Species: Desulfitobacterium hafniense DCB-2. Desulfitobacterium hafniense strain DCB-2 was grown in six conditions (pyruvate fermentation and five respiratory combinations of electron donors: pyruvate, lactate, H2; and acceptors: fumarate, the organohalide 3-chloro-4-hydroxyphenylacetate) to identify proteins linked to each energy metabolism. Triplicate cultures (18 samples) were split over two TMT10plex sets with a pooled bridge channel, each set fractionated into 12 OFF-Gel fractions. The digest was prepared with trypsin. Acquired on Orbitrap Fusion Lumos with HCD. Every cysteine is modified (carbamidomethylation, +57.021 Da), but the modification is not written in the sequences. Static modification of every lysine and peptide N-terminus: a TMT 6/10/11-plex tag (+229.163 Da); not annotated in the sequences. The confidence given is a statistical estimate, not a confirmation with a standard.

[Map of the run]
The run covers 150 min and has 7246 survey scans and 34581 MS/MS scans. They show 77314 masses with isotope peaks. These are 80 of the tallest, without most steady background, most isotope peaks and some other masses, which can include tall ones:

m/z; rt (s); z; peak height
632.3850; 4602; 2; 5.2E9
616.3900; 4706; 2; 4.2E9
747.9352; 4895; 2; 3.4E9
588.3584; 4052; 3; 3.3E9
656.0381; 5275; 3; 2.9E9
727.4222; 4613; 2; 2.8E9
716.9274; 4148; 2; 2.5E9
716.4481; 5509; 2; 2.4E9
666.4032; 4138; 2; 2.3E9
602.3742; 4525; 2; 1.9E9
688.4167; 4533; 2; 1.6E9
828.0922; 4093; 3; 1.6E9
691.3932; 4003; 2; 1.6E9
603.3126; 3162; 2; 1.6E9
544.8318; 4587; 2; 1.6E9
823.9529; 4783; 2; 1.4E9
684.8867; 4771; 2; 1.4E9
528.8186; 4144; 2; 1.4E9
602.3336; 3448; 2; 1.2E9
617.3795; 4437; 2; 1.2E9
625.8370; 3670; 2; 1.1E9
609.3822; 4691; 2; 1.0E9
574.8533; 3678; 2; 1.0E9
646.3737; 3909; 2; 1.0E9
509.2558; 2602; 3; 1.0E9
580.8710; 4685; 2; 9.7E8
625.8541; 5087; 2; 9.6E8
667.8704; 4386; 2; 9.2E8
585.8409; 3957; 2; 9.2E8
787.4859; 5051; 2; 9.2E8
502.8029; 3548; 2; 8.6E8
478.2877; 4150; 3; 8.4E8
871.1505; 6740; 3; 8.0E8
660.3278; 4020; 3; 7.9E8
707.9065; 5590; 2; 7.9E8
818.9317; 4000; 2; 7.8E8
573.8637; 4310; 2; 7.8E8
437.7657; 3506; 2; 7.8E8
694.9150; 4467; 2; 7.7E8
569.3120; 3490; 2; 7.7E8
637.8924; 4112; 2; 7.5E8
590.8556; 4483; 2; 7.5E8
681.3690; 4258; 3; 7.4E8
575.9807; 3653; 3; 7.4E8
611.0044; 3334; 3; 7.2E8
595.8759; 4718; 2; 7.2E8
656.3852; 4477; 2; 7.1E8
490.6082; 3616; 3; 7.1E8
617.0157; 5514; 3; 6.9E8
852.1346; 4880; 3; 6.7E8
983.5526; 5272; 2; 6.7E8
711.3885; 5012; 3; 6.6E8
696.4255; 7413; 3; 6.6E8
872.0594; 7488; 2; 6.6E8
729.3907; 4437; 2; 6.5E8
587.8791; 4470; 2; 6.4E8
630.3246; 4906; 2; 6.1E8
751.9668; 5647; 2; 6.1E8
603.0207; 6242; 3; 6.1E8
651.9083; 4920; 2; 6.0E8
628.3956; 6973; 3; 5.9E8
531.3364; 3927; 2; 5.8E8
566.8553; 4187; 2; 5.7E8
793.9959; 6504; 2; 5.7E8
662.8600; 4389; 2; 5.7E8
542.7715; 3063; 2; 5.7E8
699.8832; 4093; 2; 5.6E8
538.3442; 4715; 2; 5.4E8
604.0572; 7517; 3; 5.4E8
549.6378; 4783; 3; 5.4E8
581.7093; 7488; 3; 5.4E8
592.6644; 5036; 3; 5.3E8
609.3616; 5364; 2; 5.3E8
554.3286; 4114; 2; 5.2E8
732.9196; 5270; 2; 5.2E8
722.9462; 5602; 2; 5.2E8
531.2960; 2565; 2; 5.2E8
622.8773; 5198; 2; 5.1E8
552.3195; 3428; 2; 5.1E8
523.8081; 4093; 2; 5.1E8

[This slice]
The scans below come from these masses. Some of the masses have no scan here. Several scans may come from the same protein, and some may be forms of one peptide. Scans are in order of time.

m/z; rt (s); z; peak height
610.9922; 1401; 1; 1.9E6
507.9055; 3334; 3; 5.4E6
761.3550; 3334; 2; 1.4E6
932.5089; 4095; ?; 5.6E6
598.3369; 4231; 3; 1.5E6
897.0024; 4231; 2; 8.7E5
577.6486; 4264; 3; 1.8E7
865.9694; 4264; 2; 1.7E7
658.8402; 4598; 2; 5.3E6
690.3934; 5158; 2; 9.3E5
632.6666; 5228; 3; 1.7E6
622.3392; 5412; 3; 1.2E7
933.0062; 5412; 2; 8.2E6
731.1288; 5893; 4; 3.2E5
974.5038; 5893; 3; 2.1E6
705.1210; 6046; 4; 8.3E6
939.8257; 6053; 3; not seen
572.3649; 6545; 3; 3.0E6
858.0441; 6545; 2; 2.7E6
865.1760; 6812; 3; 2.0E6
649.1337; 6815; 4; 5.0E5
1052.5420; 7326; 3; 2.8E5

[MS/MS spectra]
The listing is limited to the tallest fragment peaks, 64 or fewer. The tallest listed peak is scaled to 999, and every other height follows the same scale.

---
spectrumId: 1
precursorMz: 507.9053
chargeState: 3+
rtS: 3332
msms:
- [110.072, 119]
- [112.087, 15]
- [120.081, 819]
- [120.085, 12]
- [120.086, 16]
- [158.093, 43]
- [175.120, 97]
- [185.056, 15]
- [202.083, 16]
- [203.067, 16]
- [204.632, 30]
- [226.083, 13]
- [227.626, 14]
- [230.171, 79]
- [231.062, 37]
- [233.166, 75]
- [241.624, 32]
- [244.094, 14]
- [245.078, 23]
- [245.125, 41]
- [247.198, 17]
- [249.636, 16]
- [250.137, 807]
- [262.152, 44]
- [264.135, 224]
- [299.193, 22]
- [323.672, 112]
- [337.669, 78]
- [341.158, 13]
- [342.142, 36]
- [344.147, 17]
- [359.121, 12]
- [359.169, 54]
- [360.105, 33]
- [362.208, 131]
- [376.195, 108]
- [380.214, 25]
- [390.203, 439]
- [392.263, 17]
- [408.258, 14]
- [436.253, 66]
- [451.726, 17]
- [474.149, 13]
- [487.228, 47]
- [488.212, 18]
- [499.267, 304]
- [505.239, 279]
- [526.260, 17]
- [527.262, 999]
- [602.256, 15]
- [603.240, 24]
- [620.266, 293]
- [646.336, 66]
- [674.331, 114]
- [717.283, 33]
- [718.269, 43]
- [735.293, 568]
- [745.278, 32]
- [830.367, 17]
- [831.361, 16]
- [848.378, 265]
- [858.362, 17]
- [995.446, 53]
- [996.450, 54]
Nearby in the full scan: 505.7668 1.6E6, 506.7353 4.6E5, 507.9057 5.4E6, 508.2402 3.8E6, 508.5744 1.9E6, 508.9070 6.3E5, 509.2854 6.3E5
Assigned peaks:
175.12 y1
262.15 y2
376.20 y3
505.24 y4
620.27 y5
735.29 y6
848.38 y7
995.45 y8
390.20 b1
527.26 b2
264.14 b2++
674.33 b3
337.67 b3++
451.73 b5++
158.09 y1-NH3
245.13 y2-NH3
359.17 y3-NH3
487.23 y4-H2O
488.21 y4-NH3
602.26 y5-H2O
603.24 y5-NH3
717.28 y6-H2O
718.27 y6-NH3
830.37 y7-H2O
362.21 a1
499.27 a2
646.34 a3
202.08 internal NS
203.07 internal DD-CO
226.08 internal EN-H2O
231.06 internal DD
244.09 internal EN
245.08 internal DE
344.15 internal IDD
359.12 internal DEN
360.11 internal DDE
474.15 internal DDEN
110.07 H immonium
112.09 R-NH3 immonium
120.08 F immonium
230.17 whole tag
996.45 y8 13C
Peptide: CHFIDDENSR
Estimated confidence: 99%
From: Probable D-serine dehydratase (dsdA, Q24WR0)

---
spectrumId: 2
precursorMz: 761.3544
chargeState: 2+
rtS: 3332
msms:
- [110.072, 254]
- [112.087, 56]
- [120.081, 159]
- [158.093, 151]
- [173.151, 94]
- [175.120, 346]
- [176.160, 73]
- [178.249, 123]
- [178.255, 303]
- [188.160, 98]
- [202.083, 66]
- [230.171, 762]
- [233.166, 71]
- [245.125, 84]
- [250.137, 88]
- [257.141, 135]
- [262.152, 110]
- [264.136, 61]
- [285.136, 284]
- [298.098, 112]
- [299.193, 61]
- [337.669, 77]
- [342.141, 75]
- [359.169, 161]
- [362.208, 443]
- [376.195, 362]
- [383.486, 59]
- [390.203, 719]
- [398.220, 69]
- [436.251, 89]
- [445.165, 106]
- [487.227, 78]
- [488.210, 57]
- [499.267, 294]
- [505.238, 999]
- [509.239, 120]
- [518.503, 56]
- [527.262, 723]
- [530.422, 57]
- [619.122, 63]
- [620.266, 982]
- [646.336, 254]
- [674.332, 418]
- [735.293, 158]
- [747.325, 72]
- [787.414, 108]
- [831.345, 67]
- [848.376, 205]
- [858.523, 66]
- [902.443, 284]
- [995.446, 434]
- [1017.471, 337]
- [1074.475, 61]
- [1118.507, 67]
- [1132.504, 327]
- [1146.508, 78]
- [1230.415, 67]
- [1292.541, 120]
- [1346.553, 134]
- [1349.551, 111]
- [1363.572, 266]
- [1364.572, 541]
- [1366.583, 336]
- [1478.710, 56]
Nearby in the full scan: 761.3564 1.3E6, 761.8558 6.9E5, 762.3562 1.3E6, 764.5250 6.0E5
Same neutral mass as scan 1, at another charge and at about the same time. The peaks in common include that scan's y1, y2, y3, y4, y5, y6, y7 and y8.
Assigned peaks:
175.12 y1
262.15 y2
376.20 y3
505.24 y4
620.27 y5
735.29 y6
848.38 y7
995.45 y8
1132.50 y9
390.20 b1
527.26 b2
674.33 b3
787.41 b4
902.44 b5
1017.47 b6
509.24 b6++
1146.51 b7
158.09 y1-NH3
245.13 y2-NH3
359.17 y3-NH3
487.23 y4-H2O
488.21 y4-NH3
831.35 y7-NH3
362.21 a1
499.27 a2
646.34 a3
202.08 internal NS
257.14 internal HF-CO
285.14 internal HF
398.22 internal HFI
110.07 H immonium
112.09 R-NH3 immonium
120.08 F immonium
230.17 whole tag
Peptide: CHFIDDENSR
Estimated confidence: 99%
From: Probable D-serine dehydratase (dsdA, Q24WR0)

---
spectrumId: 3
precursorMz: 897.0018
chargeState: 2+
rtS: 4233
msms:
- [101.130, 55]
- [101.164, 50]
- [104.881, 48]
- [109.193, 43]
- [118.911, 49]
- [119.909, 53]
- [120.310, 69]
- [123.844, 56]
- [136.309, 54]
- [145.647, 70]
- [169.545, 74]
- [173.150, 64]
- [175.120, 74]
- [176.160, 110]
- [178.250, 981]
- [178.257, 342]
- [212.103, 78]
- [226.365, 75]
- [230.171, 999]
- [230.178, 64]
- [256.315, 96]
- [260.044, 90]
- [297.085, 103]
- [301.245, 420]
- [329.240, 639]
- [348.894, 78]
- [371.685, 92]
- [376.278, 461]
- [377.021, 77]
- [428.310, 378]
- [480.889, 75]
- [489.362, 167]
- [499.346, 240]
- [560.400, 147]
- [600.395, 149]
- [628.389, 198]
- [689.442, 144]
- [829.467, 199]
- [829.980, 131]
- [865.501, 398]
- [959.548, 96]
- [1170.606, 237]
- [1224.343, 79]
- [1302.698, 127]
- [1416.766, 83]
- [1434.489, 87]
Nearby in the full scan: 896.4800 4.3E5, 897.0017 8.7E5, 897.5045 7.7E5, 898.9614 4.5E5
Assigned peaks:
376.28 y1
489.36 y2
560.40 y3
689.44 y4
329.24 b1
428.31 b2
499.35 b3
628.39 b4
301.25 a1
600.40 a4
230.17 whole tag
Peptide: VVAEM(+15.99)NNTEAIK
Estimated confidence: 98%
From: Transcriptional regulator, LysR family (Dhaf_1115, B8FZV1)

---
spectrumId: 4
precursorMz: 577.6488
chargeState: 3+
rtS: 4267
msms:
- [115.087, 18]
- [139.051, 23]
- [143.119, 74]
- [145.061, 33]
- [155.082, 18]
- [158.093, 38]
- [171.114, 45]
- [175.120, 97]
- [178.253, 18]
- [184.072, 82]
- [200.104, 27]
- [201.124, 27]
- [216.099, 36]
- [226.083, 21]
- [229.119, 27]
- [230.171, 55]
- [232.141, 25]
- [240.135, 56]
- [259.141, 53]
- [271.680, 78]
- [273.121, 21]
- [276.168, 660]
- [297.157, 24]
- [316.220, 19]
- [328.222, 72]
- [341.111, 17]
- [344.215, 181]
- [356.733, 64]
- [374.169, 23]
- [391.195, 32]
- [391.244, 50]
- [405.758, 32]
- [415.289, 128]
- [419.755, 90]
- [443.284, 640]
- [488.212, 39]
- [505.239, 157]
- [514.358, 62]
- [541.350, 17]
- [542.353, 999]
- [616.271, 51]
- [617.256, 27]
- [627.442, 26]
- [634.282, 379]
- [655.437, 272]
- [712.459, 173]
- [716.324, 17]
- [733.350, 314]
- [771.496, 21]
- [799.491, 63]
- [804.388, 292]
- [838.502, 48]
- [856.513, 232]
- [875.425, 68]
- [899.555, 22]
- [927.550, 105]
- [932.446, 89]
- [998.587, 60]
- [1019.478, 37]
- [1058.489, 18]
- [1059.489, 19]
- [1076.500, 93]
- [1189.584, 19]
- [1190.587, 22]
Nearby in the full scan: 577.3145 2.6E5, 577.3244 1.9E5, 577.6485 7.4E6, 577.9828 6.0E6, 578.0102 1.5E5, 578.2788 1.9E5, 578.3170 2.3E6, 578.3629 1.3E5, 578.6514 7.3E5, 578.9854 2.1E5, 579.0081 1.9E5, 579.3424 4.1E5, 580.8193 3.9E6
Assigned peaks:
175.12 y1
276.17 y2
391.20 y3
505.24 y4
634.28 y5
733.35 y6
804.39 y7
875.43 y8
932.45 y9
1019.48 y10
1076.50 y11
1189.58 y12
344.22 b1
443.28 b2
542.35 b3
655.44 b4
712.46 b5
799.49 b6
856.51 b7
927.55 b8
998.59 b9
158.09 y1-NH3
259.14 y2-NH3
374.17 y3-NH3
488.21 y4-NH3
616.27 y5-H2O
617.26 y5-NH3
716.32 y6-NH3
1058.49 y11-H2O
838.50 b7-H2O
316.22 a1
415.29 a2
514.36 a3
627.44 a4
771.50 a6
899.56 a8
143.12 internal IG-CO
145.06 internal GS
171.11 internal IG
200.10 internal GAA
201.12 internal VE-CO
216.10 internal SGA
229.12 internal VE
273.12 internal GSGA
230.17 whole tag
1059.49 y11-H2O 13C
1190.59 y12 13C
Peptide: NVVIGSGAAVENDTR
Estimated confidence: 99%
From: UDP-3-O-(3-hydroxymyristoyl)-like protein (Dhaf_4502, B8FWK5)

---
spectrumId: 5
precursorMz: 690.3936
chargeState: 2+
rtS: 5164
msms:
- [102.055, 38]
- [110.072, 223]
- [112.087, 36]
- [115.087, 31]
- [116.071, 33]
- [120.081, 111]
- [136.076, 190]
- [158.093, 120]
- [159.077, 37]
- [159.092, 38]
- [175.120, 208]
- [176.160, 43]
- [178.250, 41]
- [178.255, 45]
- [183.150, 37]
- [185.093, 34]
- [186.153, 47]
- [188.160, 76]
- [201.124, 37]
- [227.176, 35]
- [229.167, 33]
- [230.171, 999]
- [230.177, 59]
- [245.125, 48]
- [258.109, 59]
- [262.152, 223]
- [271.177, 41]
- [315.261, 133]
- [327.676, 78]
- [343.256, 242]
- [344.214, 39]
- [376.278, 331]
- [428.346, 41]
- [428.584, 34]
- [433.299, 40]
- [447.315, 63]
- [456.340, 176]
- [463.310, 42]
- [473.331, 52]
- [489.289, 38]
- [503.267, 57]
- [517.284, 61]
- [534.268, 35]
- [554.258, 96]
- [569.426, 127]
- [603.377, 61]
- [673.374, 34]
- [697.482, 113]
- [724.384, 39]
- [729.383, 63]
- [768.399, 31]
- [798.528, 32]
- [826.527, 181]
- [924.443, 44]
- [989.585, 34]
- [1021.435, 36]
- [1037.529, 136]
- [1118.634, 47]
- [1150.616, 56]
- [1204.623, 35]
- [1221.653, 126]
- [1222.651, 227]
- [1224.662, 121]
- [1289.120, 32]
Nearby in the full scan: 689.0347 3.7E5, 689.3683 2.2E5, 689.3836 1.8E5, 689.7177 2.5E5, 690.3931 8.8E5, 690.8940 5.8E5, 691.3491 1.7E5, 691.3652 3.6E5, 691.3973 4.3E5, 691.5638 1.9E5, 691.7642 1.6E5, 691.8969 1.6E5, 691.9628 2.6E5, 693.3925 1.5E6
Assigned peaks:
175.12 y1
262.15 y2
554.26 y4
924.44 y7
1037.53 y8
343.26 b1
456.34 b2
569.43 b3
697.48 b4
826.53 b5
989.59 b6
1118.63 b7
158.09 y1-NH3
245.13 y2-NH3
315.26 a1
428.35 a2
798.53 a5
102.06 E immonium
112.09 R-NH3 immonium
136.08 Y immonium
230.17 whole tag
Peptide: LIIQEYESR
Estimated confidence: 99%
From: Stage 0 sporulation protein A homolog (Dhaf_2353, B8FTE9)

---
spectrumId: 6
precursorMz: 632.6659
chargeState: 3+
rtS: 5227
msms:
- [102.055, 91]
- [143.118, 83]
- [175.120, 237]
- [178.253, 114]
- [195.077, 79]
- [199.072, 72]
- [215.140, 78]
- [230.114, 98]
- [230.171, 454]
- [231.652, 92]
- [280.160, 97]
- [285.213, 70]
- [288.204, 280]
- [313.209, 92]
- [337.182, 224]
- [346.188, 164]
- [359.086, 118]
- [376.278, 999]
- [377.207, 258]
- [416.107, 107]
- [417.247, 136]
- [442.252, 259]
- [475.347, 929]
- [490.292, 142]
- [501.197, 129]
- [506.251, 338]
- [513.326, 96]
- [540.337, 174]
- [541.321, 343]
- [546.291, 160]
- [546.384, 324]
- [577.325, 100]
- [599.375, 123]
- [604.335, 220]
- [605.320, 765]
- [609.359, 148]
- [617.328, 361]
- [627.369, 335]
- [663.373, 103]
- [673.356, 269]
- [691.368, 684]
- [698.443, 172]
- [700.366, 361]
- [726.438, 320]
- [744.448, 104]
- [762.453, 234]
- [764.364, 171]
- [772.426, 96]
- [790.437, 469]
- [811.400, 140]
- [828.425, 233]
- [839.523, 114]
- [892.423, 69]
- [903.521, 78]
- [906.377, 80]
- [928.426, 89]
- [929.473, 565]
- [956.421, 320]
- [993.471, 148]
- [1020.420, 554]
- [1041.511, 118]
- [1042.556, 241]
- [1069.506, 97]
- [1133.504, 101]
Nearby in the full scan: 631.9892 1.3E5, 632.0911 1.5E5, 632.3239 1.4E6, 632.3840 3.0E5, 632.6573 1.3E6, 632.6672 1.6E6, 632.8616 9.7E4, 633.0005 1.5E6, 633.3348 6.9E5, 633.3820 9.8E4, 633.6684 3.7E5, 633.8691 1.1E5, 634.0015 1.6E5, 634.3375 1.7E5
Assigned peaks:
175.12 y1
288.20 y2
417.25 y3
546.29 y4
617.33 y5
764.36 y6
892.42 y7
993.47 y8
377.21 b1
490.29 b2
604.34 b3
691.37 b4
790.44 b5
903.52 b6
700.37 y6-CH4SO
828.43 y7-CH4SO
929.47 y8-CH4SO
1042.56 y9-CH4SO
540.34 b3-CH4SO
627.37 b4-CH4SO
673.36 b4-H2O
726.44 b5-CH4SO
772.43 b5-H2O
839.52 b6-CH4SO
663.37 a4
102.06 E immonium
230.17 whole tag
Peptide: M(+15.99)INSVITQM(+15.99)AEELR
Estimated confidence: 99%
From: Phosphoesterase RecJ domain protein (Dhaf_3674, B8FR04)

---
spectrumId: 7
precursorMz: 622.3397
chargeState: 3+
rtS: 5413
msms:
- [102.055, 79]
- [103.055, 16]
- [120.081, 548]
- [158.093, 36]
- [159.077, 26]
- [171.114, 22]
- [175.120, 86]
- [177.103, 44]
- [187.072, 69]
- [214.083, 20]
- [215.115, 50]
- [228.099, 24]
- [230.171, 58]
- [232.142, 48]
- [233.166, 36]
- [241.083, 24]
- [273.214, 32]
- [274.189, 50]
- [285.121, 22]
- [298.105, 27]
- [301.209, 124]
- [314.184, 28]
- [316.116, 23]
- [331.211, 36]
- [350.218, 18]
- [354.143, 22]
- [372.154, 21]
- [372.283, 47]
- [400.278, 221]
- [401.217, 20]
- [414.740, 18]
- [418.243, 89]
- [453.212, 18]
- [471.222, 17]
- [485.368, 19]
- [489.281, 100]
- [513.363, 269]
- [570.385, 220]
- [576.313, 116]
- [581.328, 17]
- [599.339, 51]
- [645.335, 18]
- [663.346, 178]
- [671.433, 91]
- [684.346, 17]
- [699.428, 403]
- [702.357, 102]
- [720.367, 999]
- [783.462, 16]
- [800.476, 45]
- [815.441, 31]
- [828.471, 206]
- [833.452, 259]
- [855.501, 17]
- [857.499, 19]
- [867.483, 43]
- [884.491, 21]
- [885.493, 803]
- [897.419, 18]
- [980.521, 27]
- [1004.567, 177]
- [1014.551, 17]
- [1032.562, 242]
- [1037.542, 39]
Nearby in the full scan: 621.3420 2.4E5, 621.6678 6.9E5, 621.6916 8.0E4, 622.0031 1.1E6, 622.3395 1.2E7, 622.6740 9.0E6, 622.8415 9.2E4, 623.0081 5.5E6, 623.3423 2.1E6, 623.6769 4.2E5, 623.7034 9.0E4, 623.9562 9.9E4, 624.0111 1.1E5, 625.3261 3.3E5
Assigned peaks:
175.12 y1
232.14 y2
331.21 y3
418.24 y4
489.28 y5
576.31 y6
663.35 y7
720.37 y8
833.45 y9
980.52 y10
1037.54 y11
301.21 b1
400.28 b2
513.36 b3
570.39 b4
699.43 b5
828.47 b6
885.49 b7
1032.56 b8
158.09 y1-NH3
215.12 y2-NH3
314.18 y3-NH3
401.22 y4-NH3
645.34 y7-H2O
702.36 y8-H2O
815.44 y9-H2O
867.48 b7-H2O
1014.55 b8-H2O
273.21 a1
372.28 a2
485.37 a3
671.43 a5
800.48 a6
857.50 a7
1004.57 a8
159.08 internal SA
171.11 internal LG
187.07 internal GE
298.11 internal GEE-H2O
316.12 internal GEE
102.06 E immonium
120.08 F immonium
230.17 whole tag
Peptide: AVLGEEGFIGSSASVGR
Estimated confidence: 99%
From: UDP-3-O-(3-hydroxymyristoyl)-like protein (Dhaf_4502, B8FWK5)

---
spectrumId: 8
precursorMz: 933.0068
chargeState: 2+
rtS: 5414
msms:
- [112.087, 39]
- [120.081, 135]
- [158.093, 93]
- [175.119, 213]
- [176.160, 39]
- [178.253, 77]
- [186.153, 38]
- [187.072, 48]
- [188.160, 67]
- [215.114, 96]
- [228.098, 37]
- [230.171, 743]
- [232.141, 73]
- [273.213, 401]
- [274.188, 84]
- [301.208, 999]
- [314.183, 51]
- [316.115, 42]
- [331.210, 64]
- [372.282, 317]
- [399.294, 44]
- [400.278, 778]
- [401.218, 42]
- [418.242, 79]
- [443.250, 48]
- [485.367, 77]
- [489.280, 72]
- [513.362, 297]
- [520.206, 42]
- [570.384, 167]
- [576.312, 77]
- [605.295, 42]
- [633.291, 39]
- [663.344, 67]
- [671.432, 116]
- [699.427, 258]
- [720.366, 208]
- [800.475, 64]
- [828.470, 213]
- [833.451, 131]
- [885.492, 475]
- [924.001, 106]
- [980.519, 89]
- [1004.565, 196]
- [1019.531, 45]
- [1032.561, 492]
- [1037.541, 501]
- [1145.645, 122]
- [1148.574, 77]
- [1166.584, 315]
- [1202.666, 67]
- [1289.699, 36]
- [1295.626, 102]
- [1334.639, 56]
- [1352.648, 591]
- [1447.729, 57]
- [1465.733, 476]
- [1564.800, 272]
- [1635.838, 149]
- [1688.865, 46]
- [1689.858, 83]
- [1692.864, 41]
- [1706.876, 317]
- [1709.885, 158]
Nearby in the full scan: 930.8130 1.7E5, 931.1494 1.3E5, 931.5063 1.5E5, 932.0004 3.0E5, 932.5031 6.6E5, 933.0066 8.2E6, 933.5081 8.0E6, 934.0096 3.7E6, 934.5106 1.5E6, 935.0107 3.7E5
The same neutral mass as scan 7, at another charge and at about the same time. Recurring here: that scan's y4, y5, y6, y7, y8, y9, y10 and y11.
Assigned peaks:
175.12 y1
232.14 y2
331.21 y3
418.24 y4
489.28 y5
576.31 y6
663.34 y7
720.37 y8
833.45 y9
980.52 y10
1037.54 y11
1166.58 y12
1295.63 y13
1352.65 y14
1465.73 y15
1564.80 y16
301.21 b1
400.28 b2
513.36 b3
570.38 b4
699.43 b5
828.47 b6
885.49 b7
1032.56 b8
1145.65 b9
1202.67 b10
1289.70 b11
158.09 y1-NH3
215.11 y2-NH3
314.18 y3-NH3
401.22 y4-NH3
1019.53 y11-H2O
1148.57 y12-H2O
1334.64 y14-H2O
1447.73 y15-H2O
273.21 a1
372.28 a2
485.37 a3
671.43 a5
800.48 a6
1004.57 a8
924.00 precursor-H2O++
187.07 internal GE
316.12 internal GEE
112.09 R-NH3 immonium
120.08 F immonium
230.17 whole tag
Peptide: AVLGEEGFIGSSASVGR
Estimated confidence: 99%
From: UDP-3-O-(3-hydroxymyristoyl)-like protein (Dhaf_4502, B8FWK5)

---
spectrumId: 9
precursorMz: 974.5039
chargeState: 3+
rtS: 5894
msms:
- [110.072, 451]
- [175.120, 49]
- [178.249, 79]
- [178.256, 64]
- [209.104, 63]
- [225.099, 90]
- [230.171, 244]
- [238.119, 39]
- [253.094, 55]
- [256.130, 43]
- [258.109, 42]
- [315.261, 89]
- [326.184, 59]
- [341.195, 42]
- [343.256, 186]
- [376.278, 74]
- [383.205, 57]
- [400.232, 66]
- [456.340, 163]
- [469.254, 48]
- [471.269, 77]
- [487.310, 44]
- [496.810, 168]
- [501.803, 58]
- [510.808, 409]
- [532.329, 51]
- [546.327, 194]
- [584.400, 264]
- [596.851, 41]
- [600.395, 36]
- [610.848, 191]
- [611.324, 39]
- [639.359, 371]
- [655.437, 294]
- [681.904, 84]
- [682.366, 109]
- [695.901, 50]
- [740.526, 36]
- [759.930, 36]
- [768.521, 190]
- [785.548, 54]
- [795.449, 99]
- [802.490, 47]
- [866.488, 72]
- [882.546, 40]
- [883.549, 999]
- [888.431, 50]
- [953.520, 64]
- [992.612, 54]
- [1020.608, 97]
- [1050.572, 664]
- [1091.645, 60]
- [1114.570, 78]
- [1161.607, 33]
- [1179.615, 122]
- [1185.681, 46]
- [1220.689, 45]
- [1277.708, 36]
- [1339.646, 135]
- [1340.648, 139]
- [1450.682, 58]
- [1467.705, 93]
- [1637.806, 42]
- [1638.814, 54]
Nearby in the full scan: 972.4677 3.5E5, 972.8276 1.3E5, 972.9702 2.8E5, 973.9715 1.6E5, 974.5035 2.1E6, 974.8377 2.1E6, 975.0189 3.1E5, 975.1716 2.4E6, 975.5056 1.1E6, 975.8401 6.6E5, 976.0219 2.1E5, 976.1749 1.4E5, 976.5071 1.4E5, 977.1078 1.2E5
Assigned peaks:
175.12 y1
400.23 y4
471.27 y5
1114.57 y12
343.26 b1
456.34 b2
584.40 b3
655.44 b4
768.52 b5
883.55 b6
1020.61 b7
510.81 b7++
1091.65 b8
546.33 b8++
1220.69 b9
610.85 b9++
1277.71 b10
639.36 b10++
695.90 b11++
759.93 b12++
326.18 y3-NH3
383.21 y4-NH3
611.32 y7-CH4SO
682.37 y8-CH4SO
795.45 y9-CH4SO
866.49 y10-CH4SO
953.52 y11-CH4SO
1050.57 y12-CH4SO
1179.62 y13-CH4SO
1339.65 y14-CH4SO
1467.71 y15-CH4SO
1637.81 y17-CH4SO
501.80 b7-H2O++
315.26 a1
740.53 a5
992.61 a7
209.10 internal HA
225.10 internal DH-CO
238.12 internal PSA-H2O
253.09 internal DH
256.13 internal PSA
258.11 internal AEG
110.07 H immonium
230.17 whole tag
1340.65 y14-CH4SO 13C
1638.81 y17-CH4SO 13C
Peptide: LLQALDHAEGIQCEPSALAGM(+15.99)AGPAR
Estimated confidence: 99%
From: Probable D-serine dehydratase (dsdA, Q24WR0)

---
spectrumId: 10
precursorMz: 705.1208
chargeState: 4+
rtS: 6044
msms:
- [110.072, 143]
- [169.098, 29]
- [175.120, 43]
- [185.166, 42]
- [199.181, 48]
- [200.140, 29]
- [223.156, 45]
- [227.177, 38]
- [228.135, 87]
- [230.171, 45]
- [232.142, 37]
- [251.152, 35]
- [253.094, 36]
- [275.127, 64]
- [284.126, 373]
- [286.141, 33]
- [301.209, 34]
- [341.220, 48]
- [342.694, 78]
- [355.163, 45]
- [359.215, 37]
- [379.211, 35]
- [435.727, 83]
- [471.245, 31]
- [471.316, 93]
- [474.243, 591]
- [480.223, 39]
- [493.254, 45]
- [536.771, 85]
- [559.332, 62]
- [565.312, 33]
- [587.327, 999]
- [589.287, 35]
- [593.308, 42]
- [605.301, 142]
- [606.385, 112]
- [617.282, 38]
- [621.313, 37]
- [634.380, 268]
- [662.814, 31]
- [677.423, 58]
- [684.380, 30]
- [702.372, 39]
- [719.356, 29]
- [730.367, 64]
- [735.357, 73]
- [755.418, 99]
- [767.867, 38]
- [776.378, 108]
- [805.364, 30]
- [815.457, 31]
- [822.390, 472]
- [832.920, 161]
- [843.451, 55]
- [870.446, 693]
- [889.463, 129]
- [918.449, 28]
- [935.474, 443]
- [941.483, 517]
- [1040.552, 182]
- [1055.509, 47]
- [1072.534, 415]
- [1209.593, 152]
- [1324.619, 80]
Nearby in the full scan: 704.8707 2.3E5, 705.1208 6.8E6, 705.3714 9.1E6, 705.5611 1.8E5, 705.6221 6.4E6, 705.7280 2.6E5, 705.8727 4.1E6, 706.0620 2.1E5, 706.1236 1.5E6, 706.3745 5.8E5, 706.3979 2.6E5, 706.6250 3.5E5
Assigned peaks:
175.12 y1
232.14 y2
379.21 y3
493.25 y4
621.31 y5
735.36 y6
822.39 y7
935.47 y8
1072.53 y9
536.77 y9++
1209.59 y10
605.30 y10++
1324.62 y11
662.81 y11++
719.36 y12++
776.38 y13++
832.92 y14++
889.46 y15++
593.31 y15+++
359.22 b1
474.24 b2
587.33 b3
684.38 b4
755.42 b5
870.45 b6
941.48 b7
1040.55 b8
805.36 y7-NH3
918.45 y8-NH3
1055.51 y9-NH3
767.87 y13-NH3++
559.33 a3
169.10 internal PA
199.18 internal IL-CO
200.14 internal LN-CO
223.16 internal HI-CO
227.18 internal IL
228.14 internal LN
251.15 internal HI
253.09 internal DH
275.13 internal HH
284.13 internal PAD
286.14 internal DAV
341.22 internal ILN
355.16 internal PADA
480.22 internal NLDH
110.07 H immonium
230.17 whole tag
Peptide: EDLPADAVILNLDHHISNQNFGR
Estimated confidence: 99%
From: Phosphoesterase RecJ domain protein (Dhaf_3674, B8FR04)

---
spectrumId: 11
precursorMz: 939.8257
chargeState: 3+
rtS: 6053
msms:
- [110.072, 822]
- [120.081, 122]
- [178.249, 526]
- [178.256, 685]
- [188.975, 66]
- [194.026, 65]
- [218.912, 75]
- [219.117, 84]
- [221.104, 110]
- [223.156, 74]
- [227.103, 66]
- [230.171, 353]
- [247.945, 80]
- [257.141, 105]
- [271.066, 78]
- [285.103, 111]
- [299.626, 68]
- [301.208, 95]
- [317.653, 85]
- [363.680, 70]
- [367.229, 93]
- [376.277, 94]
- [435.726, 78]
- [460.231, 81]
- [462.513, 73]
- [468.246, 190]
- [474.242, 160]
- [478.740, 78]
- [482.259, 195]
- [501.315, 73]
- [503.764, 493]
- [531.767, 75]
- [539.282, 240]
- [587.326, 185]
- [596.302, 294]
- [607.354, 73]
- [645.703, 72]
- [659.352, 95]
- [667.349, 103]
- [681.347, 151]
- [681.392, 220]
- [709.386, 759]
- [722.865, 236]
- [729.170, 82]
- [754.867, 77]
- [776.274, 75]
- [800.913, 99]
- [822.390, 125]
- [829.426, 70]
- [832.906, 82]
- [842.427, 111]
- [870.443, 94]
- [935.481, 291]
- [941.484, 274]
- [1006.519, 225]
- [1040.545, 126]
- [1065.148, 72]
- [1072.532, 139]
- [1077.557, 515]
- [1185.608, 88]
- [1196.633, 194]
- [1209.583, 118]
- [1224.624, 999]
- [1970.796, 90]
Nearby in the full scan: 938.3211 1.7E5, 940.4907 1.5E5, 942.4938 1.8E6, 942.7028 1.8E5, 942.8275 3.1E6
Same neutral mass as scan 10, at another charge and at about the same time. The peaks in common include that scan's b6, b7, b8, y7, y8, y9, y10 and y14++.
Assigned peaks:
822.39 y7
935.48 y8
468.25 y8++
1072.53 y9
1209.58 y10
832.91 y14++
474.24 b2
587.33 b3
870.44 b6
941.48 b7
1040.55 b8
596.30 y10-H2O++
110.07 H immonium
120.08 F immonium
230.17 whole tag
Peptide: EDLPADAVILNLDHHISNQNFGR
Estimated confidence: 90%
From: Phosphoesterase RecJ domain protein (Dhaf_3674, B8FR04)

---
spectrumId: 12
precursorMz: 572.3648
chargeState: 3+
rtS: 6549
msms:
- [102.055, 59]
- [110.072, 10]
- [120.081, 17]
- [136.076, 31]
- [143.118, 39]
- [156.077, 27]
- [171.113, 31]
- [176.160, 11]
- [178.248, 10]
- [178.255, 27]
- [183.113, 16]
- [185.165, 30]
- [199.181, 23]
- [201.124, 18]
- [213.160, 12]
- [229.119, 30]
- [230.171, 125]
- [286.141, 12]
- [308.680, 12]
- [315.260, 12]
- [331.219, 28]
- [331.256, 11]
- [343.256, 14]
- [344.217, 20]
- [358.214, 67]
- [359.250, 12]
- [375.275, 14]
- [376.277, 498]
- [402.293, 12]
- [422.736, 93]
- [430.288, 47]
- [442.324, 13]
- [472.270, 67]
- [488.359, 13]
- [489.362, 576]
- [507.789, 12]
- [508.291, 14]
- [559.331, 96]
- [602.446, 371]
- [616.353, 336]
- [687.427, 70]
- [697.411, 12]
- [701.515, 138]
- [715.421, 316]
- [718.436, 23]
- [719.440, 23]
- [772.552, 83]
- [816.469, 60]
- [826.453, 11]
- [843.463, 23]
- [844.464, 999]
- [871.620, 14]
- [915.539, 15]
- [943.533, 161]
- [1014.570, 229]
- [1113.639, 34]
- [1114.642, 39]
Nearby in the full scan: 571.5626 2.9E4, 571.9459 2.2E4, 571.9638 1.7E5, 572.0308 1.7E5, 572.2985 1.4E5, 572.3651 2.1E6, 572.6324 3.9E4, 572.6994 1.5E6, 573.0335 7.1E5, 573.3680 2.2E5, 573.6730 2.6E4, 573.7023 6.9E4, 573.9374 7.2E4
Assigned peaks:
376.28 y1
489.36 y2
602.45 y3
701.52 y4
772.55 y5
871.62 y6
331.22 b1
430.29 b2
559.33 b3
616.35 b4
715.42 b5
844.46 b6
943.53 b7
1014.57 b8
1113.64 b9
359.25 y1-NH3
697.41 b5-H2O
826.45 b6-H2O
402.29 a2
687.43 a5
816.47 a6
915.54 a7
143.12 internal VA-CO
171.11 internal VA
185.17 internal VL-CO
201.12 internal VE-CO
213.16 internal VL
229.12 internal VE
286.14 internal VEG
102.06 E immonium
230.17 whole tag
1114.64 b9 13C
Peptide: TVEGVEVAVLLK
Estimated confidence: 99%
From: Phosphoesterase RecJ domain protein (Dhaf_3674, B8FR04)

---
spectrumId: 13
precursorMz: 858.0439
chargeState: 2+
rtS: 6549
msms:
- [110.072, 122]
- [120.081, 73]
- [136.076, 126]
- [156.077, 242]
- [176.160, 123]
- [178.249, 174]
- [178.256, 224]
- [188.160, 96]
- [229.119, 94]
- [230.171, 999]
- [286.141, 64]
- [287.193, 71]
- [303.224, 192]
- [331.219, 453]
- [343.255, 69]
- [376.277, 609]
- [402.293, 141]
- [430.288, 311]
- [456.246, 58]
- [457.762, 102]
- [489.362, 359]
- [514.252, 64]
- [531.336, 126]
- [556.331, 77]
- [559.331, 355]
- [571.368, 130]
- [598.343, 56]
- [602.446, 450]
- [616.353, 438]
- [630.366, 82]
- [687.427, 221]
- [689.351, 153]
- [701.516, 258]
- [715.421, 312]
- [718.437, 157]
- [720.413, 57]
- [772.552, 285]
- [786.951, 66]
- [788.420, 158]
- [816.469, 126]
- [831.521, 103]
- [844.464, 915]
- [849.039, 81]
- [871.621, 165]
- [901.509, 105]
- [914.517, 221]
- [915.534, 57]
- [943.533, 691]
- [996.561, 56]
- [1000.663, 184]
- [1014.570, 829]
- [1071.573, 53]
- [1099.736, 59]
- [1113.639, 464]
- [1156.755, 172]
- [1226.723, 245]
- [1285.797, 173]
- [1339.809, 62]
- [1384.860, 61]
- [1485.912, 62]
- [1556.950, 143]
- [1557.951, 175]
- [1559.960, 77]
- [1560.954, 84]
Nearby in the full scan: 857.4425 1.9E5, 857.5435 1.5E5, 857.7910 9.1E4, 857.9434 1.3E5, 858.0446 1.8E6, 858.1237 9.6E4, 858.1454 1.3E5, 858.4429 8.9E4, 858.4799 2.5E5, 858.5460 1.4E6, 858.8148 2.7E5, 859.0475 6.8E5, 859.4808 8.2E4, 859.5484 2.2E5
The same neutral mass as scan 12, at another charge and at about the same time. The peaks in common include scan 12's b8, b9, y1, y2, y3, y4, y5 and y6.
Assigned peaks:
376.28 y1
489.36 y2
602.45 y3
701.52 y4
772.55 y5
871.62 y6
1000.66 y7
1099.74 y8
1156.76 y9
1285.80 y10
1384.86 y11
331.22 b1
430.29 b2
559.33 b3
616.35 b4
715.42 b5
844.46 b6
943.53 b7
1014.57 b8
1113.64 b9
1226.72 b10
1339.81 b11
598.34 b4-H2O
996.56 b8-H2O
303.22 a1
402.29 a2
531.34 a3
687.43 a5
816.47 a6
915.53 a7
849.04 precursor-H2O++
229.12 internal VE
286.14 internal VEG
230.17 whole tag
Peptide: TVEGVEVAVLLK
Estimated confidence: 99%
From: Phosphoesterase RecJ domain protein (Dhaf_3674, B8FR04)

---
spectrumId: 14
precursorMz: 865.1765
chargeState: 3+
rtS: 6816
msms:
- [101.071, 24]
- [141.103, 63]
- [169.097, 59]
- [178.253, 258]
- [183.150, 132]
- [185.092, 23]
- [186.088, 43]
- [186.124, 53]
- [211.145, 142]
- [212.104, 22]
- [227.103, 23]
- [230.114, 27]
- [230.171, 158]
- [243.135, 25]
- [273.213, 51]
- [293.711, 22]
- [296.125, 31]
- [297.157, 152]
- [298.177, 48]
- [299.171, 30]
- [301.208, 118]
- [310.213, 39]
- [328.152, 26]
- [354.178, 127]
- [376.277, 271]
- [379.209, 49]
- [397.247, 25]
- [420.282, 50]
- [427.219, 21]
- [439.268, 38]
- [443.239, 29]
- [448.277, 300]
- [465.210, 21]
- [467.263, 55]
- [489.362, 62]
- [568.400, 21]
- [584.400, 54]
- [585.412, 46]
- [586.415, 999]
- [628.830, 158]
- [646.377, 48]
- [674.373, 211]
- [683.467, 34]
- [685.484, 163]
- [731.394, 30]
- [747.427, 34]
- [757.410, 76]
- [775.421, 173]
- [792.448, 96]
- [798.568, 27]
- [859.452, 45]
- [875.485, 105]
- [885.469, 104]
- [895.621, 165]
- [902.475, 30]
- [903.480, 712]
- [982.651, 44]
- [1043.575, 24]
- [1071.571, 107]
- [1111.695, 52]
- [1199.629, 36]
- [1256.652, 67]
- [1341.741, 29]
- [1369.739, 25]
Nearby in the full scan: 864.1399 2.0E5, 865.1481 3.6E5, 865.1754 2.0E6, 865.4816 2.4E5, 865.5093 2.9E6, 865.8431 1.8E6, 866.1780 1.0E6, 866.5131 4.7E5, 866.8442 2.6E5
Assigned peaks:
376.28 y1
489.36 y2
586.42 y3
293.71 y3++
685.48 y4
798.57 y5
895.62 y6
982.65 y7
1111.70 y8
301.21 b1
448.28 b2
674.37 b4
775.42 b5
903.48 b6
1071.57 b8
1199.63 b9
1256.65 b10
1369.74 b11
568.40 y3-H2O
757.41 b5-H2O
885.47 b6-H2O
273.21 a1
420.28 a2
646.38 a4
747.43 a5
875.49 a6
1043.58 a8
1341.74 a11
141.10 internal PA-CO
169.10 internal PA
183.15 internal PI-CO
185.09 internal SP
186.09 internal QG
211.15 internal PI
212.10 internal TQ-H2O
227.10 internal PE
230.11 internal TQ
243.14 internal IE
297.16 internal QPA
298.18 internal SPI
299.17 internal QGL
310.21 internal PIV
328.15 internal PET
354.18 internal PAQG
397.25 internal SPIV
427.22 internal IESP
467.26 internal PAQGL
101.07 Q immonium
230.17 whole tag
Peptide: AFPETQPAQGLIESPIVPIK
Estimated confidence: 99%
From: Probable D-serine dehydratase (dsdA, Q24WR0)

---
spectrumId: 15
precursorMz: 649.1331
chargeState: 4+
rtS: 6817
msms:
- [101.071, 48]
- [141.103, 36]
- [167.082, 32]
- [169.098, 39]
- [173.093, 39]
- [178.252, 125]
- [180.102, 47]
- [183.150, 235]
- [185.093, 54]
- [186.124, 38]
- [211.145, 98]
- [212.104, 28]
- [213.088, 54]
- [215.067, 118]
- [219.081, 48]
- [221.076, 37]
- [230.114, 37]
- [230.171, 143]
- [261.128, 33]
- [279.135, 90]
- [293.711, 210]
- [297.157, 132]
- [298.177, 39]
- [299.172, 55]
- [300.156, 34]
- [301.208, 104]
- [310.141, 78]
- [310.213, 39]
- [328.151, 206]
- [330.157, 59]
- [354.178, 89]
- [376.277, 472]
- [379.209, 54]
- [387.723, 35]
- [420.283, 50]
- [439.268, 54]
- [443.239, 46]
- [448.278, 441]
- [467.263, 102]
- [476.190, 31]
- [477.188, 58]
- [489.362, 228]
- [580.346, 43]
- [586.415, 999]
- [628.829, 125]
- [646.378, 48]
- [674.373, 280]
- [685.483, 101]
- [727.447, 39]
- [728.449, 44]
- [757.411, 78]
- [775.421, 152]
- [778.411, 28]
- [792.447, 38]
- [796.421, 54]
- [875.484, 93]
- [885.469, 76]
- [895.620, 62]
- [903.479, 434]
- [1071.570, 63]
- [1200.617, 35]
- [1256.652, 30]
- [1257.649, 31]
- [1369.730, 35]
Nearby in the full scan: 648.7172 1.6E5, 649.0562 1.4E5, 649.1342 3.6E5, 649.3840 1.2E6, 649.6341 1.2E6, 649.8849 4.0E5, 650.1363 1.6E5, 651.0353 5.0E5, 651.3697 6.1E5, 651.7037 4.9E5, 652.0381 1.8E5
The same neutral mass as scan 14, at another charge and at about the same time. Shared peaks include scan 14's b10, b11, y1, y2, y3, y3++, y4 and y6.
Assigned peaks:
376.28 y1
489.36 y2
586.42 y3
293.71 y3++
685.48 y4
895.62 y6
301.21 b1
448.28 b2
674.37 b4
775.42 b5
903.48 b6
1071.57 b8
1256.65 b10
1369.73 b11
757.41 b5-H2O
885.47 b6-H2O
420.28 a2
646.38 a4
875.48 a6
141.10 internal PA-CO
167.08 internal SP-H2O
169.10 internal PA
183.15 internal PI-CO
185.09 internal SP
211.15 internal PI
212.10 internal TQ-H2O
230.11 internal TQ
297.16 internal QPA
298.18 internal SPI
299.17 internal QGL
310.14 internal PET-H2O
310.21 internal PIV
328.15 internal PET
354.18 internal PAQG
467.26 internal PAQGL
580.35 internal PAQGLI
101.07 Q immonium
230.17 whole tag
1257.65 b10 13C
Peptide: AFPETQPAQGLIESPIVPIK
Estimated confidence: 99%
From: Probable D-serine dehydratase (dsdA, Q24WR0)

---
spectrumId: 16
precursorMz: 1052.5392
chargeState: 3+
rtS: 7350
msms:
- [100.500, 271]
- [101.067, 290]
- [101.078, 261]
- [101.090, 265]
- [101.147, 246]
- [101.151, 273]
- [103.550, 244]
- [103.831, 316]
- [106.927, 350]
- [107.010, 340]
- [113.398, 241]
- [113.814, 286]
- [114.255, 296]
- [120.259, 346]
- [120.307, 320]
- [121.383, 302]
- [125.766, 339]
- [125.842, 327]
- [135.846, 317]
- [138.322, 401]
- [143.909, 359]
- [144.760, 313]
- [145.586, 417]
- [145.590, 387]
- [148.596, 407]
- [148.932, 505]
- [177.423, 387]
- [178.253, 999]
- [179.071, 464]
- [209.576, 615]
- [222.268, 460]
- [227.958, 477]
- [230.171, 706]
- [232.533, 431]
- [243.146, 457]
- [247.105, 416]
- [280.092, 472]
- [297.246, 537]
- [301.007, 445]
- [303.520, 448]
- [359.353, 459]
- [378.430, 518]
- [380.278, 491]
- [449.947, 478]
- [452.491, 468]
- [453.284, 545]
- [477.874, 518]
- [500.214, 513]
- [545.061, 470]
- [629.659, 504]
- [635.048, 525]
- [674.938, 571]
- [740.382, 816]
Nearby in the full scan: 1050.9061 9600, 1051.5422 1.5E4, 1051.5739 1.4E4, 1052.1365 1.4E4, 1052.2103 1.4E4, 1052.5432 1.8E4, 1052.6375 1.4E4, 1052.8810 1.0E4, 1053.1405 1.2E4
Assigned peaks: none
Peptide: unidentified

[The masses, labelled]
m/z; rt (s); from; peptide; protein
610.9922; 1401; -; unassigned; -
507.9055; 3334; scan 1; CHFIDDENSR; dsdA
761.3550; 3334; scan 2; CHFIDDENSR; dsdA
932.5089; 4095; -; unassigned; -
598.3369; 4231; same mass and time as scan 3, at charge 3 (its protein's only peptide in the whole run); VVAEM(+15.99)NNTEAIK; Transcriptional regulator, LysR family (B8FZV1) (rests on one peptide)
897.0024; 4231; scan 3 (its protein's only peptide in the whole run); VVAEM(+15.99)NNTEAIK; Transcriptional regulator, LysR family (B8FZV1) (rests on one peptide)
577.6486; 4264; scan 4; NVVIGSGAAVENDTR; UDP-3-O-(3-hydroxymyristoyl)-like protein (B8FWK5)
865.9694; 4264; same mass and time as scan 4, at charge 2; NVVIGSGAAVENDTR; UDP-3-O-(3-hydroxymyristoyl)-like protein (B8FWK5)
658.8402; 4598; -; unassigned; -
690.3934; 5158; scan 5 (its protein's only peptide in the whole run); LIIQEYESR; Stage 0 sporulation protein A homolog (B8FTE9) (rests on one peptide)
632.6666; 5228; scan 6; M(+15.99)INSVITQM(+15.99)AEELR; Phosphoesterase RecJ domain protein (B8FR04)
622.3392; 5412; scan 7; AVLGEEGFIGSSASVGR; UDP-3-O-(3-hydroxymyristoyl)-like protein (B8FWK5)
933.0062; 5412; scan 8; AVLGEEGFIGSSASVGR; UDP-3-O-(3-hydroxymyristoyl)-like protein (B8FWK5)
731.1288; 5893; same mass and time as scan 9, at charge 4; LLQALDHAEGIQCEPSALAGM(+15.99)AGPAR; dsdA
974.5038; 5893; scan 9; LLQALDHAEGIQCEPSALAGM(+15.99)AGPAR; dsdA
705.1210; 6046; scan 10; EDLPADAVILNLDHHISNQNFGR; Phosphoesterase RecJ domain protein (B8FR04)
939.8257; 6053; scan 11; EDLPADAVILNLDHHISNQNFGR; Phosphoesterase RecJ domain protein (B8FR04)
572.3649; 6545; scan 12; TVEGVEVAVLLK; Phosphoesterase RecJ domain protein (B8FR04)
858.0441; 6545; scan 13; TVEGVEVAVLLK; Phosphoesterase RecJ domain protein (B8FR04)
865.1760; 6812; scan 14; AFPETQPAQGLIESPIVPIK; dsdA
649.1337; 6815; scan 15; AFPETQPAQGLIESPIVPIK; dsdA
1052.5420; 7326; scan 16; unassigned; -

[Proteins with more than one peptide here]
- Scans 1, 2, 9, 14 and 15: 3 peptides of Probable D-serine dehydratase (dsdA, Q24WR0). These scans cover residues 66-85, 233-242 and 371-396 of its 444 residues.
- Scans 4, 7 and 8: 2 peptides of UDP-3-O-(3-hydroxymyristoyl)-like protein (Dhaf_4502, B8FWK5). These scans cover residues 120-136 and 196-210 of its 322 residues.
- Scans 6, 10, 11, 12 and 13: 3 peptides of Phosphoesterase RecJ domain protein (Dhaf_3674, B8FR04). These scans cover residues 1-14, 98-120 and 251-262 of its 326 residues.